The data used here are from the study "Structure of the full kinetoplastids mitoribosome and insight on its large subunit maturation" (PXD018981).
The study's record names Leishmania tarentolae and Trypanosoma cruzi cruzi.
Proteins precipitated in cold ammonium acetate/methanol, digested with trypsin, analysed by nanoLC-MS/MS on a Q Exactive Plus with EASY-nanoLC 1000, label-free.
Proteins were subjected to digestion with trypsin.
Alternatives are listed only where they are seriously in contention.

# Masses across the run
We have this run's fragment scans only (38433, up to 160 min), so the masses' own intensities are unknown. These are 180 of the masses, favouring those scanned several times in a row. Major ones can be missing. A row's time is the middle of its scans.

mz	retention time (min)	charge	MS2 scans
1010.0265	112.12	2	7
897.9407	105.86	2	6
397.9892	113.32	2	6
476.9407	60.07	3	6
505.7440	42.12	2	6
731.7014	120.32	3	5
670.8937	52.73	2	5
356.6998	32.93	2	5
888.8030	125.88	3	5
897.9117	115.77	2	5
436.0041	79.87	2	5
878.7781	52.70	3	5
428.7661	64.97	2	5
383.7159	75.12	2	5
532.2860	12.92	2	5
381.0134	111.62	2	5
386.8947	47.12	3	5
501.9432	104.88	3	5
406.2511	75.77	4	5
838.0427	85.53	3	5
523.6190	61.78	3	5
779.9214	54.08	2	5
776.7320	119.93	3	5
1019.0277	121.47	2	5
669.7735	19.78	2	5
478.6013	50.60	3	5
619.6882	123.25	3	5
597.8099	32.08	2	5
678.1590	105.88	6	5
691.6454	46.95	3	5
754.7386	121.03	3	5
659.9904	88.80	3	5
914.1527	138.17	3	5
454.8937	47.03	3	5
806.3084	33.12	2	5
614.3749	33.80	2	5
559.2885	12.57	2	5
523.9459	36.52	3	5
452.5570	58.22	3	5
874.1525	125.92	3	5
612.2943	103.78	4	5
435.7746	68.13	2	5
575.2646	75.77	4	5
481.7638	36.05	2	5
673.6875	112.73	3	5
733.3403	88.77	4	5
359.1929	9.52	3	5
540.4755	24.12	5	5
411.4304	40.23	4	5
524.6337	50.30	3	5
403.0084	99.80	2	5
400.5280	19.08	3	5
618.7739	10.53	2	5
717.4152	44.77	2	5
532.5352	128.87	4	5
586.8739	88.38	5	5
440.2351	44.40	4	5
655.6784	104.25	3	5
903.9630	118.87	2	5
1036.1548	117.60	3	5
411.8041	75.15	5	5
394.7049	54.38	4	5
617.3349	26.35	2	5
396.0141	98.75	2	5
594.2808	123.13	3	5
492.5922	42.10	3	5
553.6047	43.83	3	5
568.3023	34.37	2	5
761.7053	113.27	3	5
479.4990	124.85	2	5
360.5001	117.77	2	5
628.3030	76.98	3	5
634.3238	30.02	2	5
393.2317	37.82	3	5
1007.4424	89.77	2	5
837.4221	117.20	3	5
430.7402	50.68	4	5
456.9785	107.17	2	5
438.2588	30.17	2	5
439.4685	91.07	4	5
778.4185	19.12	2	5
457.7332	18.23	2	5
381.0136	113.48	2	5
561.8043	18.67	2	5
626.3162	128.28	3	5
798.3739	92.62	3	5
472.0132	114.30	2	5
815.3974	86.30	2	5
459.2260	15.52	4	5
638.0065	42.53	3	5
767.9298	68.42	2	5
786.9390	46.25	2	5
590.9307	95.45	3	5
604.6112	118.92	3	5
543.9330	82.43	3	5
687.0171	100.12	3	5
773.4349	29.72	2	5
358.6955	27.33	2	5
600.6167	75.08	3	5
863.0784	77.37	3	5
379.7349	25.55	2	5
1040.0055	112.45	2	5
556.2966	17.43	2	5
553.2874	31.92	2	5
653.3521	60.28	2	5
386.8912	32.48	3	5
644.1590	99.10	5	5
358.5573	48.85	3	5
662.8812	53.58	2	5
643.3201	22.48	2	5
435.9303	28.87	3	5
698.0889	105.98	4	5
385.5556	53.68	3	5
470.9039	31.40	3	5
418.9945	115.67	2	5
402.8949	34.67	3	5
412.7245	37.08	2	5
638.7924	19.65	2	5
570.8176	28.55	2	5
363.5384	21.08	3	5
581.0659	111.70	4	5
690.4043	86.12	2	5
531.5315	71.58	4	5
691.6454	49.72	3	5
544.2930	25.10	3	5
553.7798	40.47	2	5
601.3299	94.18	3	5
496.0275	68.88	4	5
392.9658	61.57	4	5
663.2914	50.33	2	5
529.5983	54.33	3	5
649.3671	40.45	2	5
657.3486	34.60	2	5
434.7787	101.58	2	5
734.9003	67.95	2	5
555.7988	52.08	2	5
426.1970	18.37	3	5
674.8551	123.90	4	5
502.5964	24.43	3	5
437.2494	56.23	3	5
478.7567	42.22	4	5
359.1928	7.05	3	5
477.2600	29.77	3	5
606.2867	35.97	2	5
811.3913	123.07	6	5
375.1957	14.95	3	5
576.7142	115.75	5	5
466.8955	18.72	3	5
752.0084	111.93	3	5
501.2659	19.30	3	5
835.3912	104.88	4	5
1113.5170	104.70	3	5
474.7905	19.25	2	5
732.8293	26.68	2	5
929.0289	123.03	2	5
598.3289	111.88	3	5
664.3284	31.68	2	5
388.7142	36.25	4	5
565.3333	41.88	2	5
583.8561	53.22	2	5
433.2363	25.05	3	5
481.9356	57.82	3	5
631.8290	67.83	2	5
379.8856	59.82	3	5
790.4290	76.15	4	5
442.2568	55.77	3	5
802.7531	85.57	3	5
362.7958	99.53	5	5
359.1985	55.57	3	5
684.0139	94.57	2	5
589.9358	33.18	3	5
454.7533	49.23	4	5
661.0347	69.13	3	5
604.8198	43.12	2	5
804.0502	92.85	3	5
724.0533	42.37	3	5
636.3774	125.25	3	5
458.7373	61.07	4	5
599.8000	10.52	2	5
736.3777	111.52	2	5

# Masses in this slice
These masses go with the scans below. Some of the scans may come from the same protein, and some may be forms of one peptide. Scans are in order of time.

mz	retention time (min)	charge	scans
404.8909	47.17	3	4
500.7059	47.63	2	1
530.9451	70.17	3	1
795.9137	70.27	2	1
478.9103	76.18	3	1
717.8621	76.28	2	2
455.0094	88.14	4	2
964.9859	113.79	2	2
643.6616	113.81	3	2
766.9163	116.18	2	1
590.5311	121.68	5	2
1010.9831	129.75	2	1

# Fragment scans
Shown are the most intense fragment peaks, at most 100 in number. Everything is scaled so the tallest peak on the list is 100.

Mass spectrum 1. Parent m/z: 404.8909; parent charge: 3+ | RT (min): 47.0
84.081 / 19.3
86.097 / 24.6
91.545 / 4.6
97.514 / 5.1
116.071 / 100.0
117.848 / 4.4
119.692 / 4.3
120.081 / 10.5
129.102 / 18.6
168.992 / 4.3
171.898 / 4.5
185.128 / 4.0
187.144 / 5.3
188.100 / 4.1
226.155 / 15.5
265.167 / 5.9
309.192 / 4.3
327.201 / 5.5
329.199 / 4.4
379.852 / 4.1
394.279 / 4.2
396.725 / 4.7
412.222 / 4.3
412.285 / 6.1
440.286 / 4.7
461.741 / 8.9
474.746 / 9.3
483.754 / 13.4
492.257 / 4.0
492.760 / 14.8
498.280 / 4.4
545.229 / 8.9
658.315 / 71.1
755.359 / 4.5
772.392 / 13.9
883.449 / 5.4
Assignment: LSRGEDPKTIP
Estimated confidence: confident
Interpreted peaks:
- 116.071: y1
- 658.315: b6
- 755.359: b7
- 492.760: b9++
- 440.286: y4-H2O
- 483.754: b9-H2O++
- 226.155: internal PK
- 309.192: internal PKT-H2O
- 327.201: internal PKT
- 84.081: K-NH3 immonium
- 86.097: L/I immonium

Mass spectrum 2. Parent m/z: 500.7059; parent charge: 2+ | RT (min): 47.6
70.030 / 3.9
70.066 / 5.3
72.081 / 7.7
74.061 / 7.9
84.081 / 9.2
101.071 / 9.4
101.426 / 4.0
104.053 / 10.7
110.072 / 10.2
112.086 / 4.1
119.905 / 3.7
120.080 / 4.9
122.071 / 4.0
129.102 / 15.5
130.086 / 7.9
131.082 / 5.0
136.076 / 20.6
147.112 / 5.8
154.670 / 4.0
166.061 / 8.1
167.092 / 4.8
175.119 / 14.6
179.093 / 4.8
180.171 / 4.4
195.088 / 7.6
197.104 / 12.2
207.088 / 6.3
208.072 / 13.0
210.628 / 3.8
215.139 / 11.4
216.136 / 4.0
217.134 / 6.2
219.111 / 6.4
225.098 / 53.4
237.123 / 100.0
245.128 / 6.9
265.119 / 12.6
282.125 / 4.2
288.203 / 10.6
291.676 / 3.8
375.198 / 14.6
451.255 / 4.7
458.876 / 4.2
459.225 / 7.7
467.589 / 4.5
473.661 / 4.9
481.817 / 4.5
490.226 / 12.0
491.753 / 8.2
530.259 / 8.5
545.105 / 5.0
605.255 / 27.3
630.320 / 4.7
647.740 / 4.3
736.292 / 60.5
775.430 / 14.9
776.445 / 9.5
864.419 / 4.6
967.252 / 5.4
Assignment: TYMDDAER
Estimated confidence: confident
Interpreted peaks:
- 175.119: y1
- 375.198: y3
- 490.226: y4
- 605.255: y5
- 736.292: y6
- 265.119: b2
- 74.061: a1
- 237.123: a2
- 104.053: M immonium
- 112.086: R-NH3 immonium
- 136.076: Y immonium

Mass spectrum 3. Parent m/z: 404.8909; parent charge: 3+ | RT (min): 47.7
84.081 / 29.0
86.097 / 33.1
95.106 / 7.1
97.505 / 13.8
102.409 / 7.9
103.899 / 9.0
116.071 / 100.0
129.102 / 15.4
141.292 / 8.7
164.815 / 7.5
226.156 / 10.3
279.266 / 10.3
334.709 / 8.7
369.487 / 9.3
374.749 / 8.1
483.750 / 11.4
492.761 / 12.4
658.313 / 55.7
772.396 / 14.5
The same precursor as scan 1. Recurring here: that scan's b6, b9++ and y1.
Assignment: LSRGEDPKTIP
Estimated confidence: fairly confident
Interpreted peaks:
- 116.071: y1
- 658.313: b6
- 492.761: b9++
- 483.750: b9-H2O++
- 226.156: internal PK
- 84.081: K-NH3 immonium
- 86.097: L/I immonium

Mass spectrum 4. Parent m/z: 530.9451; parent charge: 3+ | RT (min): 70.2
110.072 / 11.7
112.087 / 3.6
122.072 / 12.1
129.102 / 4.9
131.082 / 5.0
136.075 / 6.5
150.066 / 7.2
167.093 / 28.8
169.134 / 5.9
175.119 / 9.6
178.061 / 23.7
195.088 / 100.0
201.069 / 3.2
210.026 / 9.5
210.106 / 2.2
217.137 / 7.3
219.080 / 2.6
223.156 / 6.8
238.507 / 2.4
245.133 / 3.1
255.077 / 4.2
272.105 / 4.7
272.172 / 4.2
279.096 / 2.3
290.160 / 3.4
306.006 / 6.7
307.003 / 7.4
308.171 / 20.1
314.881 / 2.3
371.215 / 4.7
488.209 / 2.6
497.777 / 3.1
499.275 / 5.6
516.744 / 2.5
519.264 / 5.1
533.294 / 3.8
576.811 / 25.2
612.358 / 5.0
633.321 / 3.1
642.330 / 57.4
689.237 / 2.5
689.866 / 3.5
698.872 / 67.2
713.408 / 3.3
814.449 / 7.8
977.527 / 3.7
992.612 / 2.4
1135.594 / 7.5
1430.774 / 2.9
Assignment: GHIMSAYTTLQGRR
Estimated confidence: fairly confident
Interpreted peaks:
- 175.119: y1
- 497.777: y8++
- 533.294: y9++
- 576.811: y10++
- 642.330: y11++
- 698.872: y12++
- 195.088: b2
- 308.171: b3
- 371.215: y3-NH3
- 499.275: y4-NH3
- 612.358: y5-NH3
- 713.408: y6-NH3
- 814.449: y7-NH3
- 1135.594: y10-NH3
- 633.321: y11-H2O++
- 689.866: y12-H2O++
- 290.160: b3-H2O
- 167.093: a2
- 201.069: internal MS-H2O
- 217.137: internal IM-CO
- 219.080: internal MS
- 245.133: internal IM
- 110.072: H immonium
- 112.087: R-NH3 immonium
- 136.075: Y immonium

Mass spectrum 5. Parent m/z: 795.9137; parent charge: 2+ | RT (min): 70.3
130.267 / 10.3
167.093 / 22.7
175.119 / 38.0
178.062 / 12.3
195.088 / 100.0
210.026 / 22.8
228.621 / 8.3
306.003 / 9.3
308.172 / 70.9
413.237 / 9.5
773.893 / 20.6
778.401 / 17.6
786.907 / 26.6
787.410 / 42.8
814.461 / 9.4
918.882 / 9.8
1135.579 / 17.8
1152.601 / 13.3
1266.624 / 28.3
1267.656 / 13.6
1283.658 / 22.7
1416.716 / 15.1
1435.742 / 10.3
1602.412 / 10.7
The same neutral mass as scan 4, at another charge and at about the same time. Shared peaks include that scan's b2, b3 and y1.
Assignment: GHIMSAYTTLQGRR
Estimated confidence: fairly confident
Interpreted peaks:
- 175.119: y1
- 1152.601: y10
- 1283.658: y11
- 195.088: b2
- 308.172: b3
- 1416.716: b13
- 814.461: y7-NH3
- 1135.579: y10-NH3
- 1266.624: y11-NH3
- 167.093: a2
- 786.907: p-H2O++
- 787.410: p-NH3++

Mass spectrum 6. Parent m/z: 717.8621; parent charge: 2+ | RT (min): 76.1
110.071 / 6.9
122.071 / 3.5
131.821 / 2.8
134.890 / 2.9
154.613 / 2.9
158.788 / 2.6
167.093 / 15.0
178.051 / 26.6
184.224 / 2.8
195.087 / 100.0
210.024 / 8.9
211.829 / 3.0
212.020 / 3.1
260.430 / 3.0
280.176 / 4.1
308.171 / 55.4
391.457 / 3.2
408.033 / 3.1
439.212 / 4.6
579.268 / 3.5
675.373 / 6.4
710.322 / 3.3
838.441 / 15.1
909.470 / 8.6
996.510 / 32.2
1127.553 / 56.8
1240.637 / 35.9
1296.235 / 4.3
Relative to scan 5, this peptide measures about 156.10 Da lighter. Recurring here: that scan's b2 and b3. Shifted by that mass: scan 5's y10 to 996.510 (y9 here), y11 to 1127.553 (y10 here).
Assignment: GHIMSAYTTLQGR
Estimated confidence: confident
Interpreted peaks:
- 675.373: y6
- 838.441: y7
- 909.470: y8
- 996.510: y9
- 1127.553: y10
- 1240.637: y11
- 195.087: b2
- 308.171: b3
- 439.212: b4
- 579.268: b6-H2O
- 167.093: a2
- 280.176: a3
- 110.071: H immonium

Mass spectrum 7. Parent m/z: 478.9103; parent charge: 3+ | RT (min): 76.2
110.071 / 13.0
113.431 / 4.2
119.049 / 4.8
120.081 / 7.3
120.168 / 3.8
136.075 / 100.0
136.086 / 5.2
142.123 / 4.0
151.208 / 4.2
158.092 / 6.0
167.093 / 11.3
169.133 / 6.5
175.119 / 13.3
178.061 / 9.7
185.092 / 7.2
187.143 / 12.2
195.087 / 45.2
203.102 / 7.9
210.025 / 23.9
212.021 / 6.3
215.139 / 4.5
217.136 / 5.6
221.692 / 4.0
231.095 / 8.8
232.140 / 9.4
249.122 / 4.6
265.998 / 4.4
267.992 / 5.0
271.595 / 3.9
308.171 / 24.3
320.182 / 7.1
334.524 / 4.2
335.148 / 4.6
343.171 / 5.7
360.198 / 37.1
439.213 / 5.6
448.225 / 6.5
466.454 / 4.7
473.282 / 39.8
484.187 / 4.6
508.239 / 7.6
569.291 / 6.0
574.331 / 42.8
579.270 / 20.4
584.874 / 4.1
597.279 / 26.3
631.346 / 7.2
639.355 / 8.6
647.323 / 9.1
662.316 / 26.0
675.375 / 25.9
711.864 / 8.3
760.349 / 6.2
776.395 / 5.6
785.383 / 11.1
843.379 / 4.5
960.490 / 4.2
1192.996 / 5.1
Same neutral mass as scan 6, at another charge and at about the same time. Recurring here: scan 6's b2, b3, b4 and y6.
Assignment: GHIMSAYTTLQGR
Estimated confidence: confident
Interpreted peaks:
- 175.119: y1
- 232.140: y2
- 360.198: y3
- 473.282: y4
- 574.331: y5
- 675.375: y6
- 195.087: b2
- 308.171: b3
- 439.213: b4
- 597.279: b6
- 760.349: b7
- 158.092: y1-NH3
- 343.171: y3-NH3
- 508.239: b5-H2O
- 579.270: b6-H2O
- 843.379: b8-H2O
- 167.093: a2
- 185.092: internal TT-H2O
- 187.143: internal TL-CO
- 203.102: internal TT
- 215.139: internal TL
- 110.071: H immonium
- 136.075: Y immonium

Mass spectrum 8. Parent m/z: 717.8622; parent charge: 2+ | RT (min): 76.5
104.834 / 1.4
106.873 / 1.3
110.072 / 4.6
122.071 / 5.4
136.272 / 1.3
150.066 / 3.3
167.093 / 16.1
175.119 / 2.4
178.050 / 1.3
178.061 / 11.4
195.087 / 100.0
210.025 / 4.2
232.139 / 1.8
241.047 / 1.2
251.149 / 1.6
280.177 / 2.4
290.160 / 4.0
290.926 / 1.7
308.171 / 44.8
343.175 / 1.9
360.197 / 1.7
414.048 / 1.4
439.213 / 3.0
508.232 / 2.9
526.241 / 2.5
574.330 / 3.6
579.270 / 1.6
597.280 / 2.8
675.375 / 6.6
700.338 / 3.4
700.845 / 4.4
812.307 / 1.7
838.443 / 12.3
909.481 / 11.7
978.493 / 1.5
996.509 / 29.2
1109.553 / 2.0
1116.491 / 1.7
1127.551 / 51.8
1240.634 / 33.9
The same precursor as scan 6 and at about the same time. Recurring here: scan 6's b3, b4, y6, y7, y8, y9, y10 and y11.
Assignment: GHIMSAYTTLQGR
Estimated confidence: confident
Interpreted peaks:
- 175.119: y1
- 232.139: y2
- 360.197: y3
- 574.330: y5
- 675.375: y6
- 838.443: y7
- 909.481: y8
- 996.509: y9
- 1127.551: y10
- 1240.634: y11
- 195.087: b2
- 308.171: b3
- 439.213: b4
- 526.241: b5
- 597.280: b6
- 343.175: y3-NH3
- 978.493: y9-H2O
- 1109.553: y10-H2O
- 290.160: b3-H2O
- 508.232: b5-H2O
- 579.270: b6-H2O
- 167.093: a2
- 280.177: a3
- 251.149: internal HI
- 110.072: H immonium

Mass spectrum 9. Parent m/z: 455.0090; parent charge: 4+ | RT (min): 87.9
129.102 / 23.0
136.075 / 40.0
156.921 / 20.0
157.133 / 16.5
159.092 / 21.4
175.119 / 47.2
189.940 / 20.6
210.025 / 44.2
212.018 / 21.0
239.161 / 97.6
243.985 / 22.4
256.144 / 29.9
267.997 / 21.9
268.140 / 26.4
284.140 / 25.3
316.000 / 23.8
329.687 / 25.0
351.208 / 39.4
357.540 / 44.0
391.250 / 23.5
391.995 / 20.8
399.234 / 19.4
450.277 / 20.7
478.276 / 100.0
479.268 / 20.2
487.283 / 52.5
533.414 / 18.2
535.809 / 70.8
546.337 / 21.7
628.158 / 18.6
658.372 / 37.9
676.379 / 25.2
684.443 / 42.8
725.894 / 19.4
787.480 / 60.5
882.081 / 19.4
Assignment: (-17.03)-QRPLPTAPWLQDKKR
Estimated confidence: confident
Interpreted peaks:
- 175.119: y1
- 546.337: y4
- 787.480: y6
- 487.283: y7++
- 535.809: y8++
- 357.540: y8+++
- 268.140: b2
- 478.276: b4
- 676.379: b6
- 658.372: b6-H2O
- 329.687: b6-H2O++
- 256.144: internal PW-CO
- 284.140: internal PW
- 159.092: W immonium

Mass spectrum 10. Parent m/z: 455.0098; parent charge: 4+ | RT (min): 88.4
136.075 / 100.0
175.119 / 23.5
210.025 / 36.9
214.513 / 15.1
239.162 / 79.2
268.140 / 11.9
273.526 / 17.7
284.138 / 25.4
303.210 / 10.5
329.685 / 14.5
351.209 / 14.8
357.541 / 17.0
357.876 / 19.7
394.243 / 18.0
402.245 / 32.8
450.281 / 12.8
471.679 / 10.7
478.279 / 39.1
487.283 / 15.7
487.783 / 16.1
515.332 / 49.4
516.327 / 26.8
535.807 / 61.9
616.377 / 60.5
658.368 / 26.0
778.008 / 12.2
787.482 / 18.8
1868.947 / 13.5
The same precursor as scan 9. Recurring here: that scan's b2, b4, y1, y6, y7++, y8++ and y8+++.
Assignment: (-17.03)-QRPLPTAPWLQDKKR
Estimated confidence: confident
Interpreted peaks:
- 175.119: y1
- 303.210: y2
- 787.482: y6
- 394.243: y6++
- 487.283: y7++
- 535.807: y8++
- 357.541: y8+++
- 268.140: b2
- 478.279: b4
- 658.368: b6-H2O
- 329.685: b6-H2O++
- 450.281: a4
- 357.876: y8+++ 13C
- 487.783: y7++ 13C

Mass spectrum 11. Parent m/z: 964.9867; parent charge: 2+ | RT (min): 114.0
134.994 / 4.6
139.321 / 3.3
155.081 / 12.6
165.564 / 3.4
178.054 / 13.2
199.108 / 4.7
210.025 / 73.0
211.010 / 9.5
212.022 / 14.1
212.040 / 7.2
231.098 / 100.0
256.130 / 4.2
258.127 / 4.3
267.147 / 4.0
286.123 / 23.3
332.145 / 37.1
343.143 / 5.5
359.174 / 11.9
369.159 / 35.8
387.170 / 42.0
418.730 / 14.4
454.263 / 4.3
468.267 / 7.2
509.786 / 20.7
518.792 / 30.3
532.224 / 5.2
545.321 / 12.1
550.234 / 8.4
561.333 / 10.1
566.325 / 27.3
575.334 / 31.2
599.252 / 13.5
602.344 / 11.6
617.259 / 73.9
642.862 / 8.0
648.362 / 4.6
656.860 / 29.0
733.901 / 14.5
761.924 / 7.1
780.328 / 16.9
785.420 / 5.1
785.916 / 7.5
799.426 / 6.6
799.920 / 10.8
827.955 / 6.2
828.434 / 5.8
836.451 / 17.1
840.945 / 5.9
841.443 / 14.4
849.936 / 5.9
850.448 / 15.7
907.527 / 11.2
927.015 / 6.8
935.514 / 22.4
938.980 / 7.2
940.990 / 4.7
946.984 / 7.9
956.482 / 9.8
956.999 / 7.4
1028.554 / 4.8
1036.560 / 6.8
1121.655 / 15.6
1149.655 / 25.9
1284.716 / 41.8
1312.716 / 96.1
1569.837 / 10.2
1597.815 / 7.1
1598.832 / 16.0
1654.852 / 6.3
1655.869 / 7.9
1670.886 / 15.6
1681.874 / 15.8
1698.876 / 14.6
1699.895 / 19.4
Assignment: AGRFLGPHVTLYPGMTPD
Estimated confidence: confident
Interpreted peaks:
- 231.098: y2
- 332.145: y3
- 617.259: y6
- 780.328: y7
- 545.321: b5
- 602.344: b6
- 836.451: b8
- 935.514: b9
- 468.267: b9++
- 1036.560: b10
- 518.792: b10++
- 1149.655: b11
- 575.334: b11++
- 1312.716: b12
- 656.860: b12++
- 733.901: b14++
- 1597.815: b15
- 799.426: b15++
- 1698.876: b16
- 849.936: b16++
- 599.252: y6-H2O
- 509.786: b10-H2O++
- 566.325: b11-H2O++
- 1681.874: b16-NH3
- 840.945: b16-H2O++
- 841.443: b16-NH3++
- 907.527: a9
- 1121.655: a11
- 1284.716: a12
- 1569.837: a15
- 1670.886: a16
- 956.482: p-NH3++
- 155.081: internal GP
- 199.108: internal TP
- 286.123: internal PGM
- 387.170: internal PGMT

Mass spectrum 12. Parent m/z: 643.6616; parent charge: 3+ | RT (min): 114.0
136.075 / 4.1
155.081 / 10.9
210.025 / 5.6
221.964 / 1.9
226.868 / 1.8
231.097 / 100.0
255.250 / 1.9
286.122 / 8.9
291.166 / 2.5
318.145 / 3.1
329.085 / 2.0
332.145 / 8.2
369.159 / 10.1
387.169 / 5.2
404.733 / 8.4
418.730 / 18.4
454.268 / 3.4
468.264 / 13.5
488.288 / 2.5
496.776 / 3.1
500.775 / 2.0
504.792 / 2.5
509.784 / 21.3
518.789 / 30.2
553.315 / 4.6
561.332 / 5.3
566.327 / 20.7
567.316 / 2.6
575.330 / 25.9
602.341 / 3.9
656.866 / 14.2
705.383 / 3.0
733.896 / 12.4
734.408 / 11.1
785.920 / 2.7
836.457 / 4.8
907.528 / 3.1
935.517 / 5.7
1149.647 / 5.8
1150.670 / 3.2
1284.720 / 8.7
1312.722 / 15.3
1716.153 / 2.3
The same neutral mass as scan 11, at another charge and at about the same time. Recurring here: that scan's b10++, b11, b11++, b12, b12++, b14++, y2 and y3.
Assignment: AGRFLGPHVTLYPGMTPD
Estimated confidence: confident
Interpreted peaks:
- 231.097: y2
- 332.145: y3
- 602.341: b6
- 836.457: b8
- 418.730: b8++
- 935.517: b9
- 468.264: b9++
- 518.789: b10++
- 1149.647: b11
- 575.330: b11++
- 1312.722: b12
- 656.866: b12++
- 705.383: b13++
- 733.896: b14++
- 509.784: b10-H2O++
- 566.327: b11-H2O++
- 907.528: a9
- 1284.720: a12
- 155.081: internal GP
- 286.122: internal PGM
- 318.145: internal YPG
- 387.169: internal PGMT
- 136.075: Y immonium

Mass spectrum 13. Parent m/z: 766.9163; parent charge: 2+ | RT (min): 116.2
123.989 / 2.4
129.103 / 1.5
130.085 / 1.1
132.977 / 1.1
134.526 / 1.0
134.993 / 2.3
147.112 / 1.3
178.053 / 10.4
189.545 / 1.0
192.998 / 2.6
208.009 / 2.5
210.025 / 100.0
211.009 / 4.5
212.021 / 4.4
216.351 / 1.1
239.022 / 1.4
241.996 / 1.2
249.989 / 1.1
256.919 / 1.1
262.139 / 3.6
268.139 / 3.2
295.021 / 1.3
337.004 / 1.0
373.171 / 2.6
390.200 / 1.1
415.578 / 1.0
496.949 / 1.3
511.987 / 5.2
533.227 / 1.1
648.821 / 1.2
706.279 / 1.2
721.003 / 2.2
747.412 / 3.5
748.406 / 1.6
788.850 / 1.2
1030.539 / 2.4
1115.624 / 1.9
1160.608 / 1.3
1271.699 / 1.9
Assignment: (-17.03)-QRPLPTAPWLQDK
Estimated confidence: fairly confident
Interpreted peaks:
- 147.112: y1
- 262.139: y2
- 390.200: y3
- 268.139: b2
- 747.412: b7
- 1030.539: b9
- 129.103: y1-H2O
- 130.085: y1-NH3
- 373.171: y3-NH3

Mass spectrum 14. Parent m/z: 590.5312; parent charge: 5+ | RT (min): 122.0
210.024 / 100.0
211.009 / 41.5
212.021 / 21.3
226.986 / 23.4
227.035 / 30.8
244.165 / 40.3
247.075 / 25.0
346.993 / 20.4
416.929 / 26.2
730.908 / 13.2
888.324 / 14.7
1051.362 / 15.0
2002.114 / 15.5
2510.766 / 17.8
Assignment: none found

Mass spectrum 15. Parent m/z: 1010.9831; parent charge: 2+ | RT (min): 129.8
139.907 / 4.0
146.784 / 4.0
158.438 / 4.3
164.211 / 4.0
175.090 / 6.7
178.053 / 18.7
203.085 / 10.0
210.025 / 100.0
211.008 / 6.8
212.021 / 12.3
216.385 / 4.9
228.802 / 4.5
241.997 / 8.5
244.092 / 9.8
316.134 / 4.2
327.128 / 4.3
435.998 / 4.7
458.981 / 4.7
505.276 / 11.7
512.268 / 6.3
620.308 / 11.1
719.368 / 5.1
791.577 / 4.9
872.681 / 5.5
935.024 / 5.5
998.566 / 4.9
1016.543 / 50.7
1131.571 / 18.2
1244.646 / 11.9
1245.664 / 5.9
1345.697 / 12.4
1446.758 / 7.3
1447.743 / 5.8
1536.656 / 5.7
Assignment: AMENETTLDPSLVDWTAK
Estimated confidence: confident
Interpreted peaks:
- 505.276: y4
- 620.308: y5
- 719.368: y6
- 1016.543: y9
- 1131.571: y10
- 1244.646: y11
- 1345.697: y12
- 1446.758: y13
- 203.085: b2
- 175.090: a2
- 512.268: internal PSLVD

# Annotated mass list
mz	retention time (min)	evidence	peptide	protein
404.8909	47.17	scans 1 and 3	LSRGEDPKTIP	Uncharacterized protein (A0A2V2XH76)
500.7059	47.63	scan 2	TYMDDAER	Uncharacterized protein (A0A2V2XH76)
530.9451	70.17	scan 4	GHIMSAYTTLQGRR	Uncharacterized protein (A0A2V2VJD3)
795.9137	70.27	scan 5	GHIMSAYTTLQGRR	Uncharacterized protein (A0A2V2VJD3)
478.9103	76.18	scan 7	GHIMSAYTTLQGR	Uncharacterized protein (A0A2V2VJD3)
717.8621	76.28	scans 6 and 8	GHIMSAYTTLQGR	Uncharacterized protein (A0A2V2VJD3)
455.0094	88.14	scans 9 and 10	(-17.03)-QRPLPTAPWLQDKKR	Uncharacterized protein (A0A2V2XH76)
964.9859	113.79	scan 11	AGRFLGPHVTLYPGMTPD	Uncharacterized protein (A0A2V2VJD3)
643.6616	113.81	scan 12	AGRFLGPHVTLYPGMTPD	Uncharacterized protein (A0A2V2VJD3)
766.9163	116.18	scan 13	(-17.03)-QRPLPTAPWLQDK	Uncharacterized protein (A0A2V2XH76)
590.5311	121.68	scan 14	not assigned	-
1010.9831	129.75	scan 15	AMENETTLDPSLVDWTAK	Uncharacterized protein (A0A2V2XH76)

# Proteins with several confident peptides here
- Scans 1, 2, 3, 9, 10, 13 and 15: 5 peptides of Uncharacterized protein (C3747_10g434, A0A2V2XH76, Trypanosoma cruzi). These scans cover residues 56-78, 254-271 and 406-416 of its 416 residues.
- Scans 4, 5, 6, 7, 8, 11 and 12: 3 peptides of Uncharacterized protein (C3747_264g21, A0A2V2VJD3, Trypanosoma cruzi). These scans cover residues 267-280 and 291-308 of its 308 residues.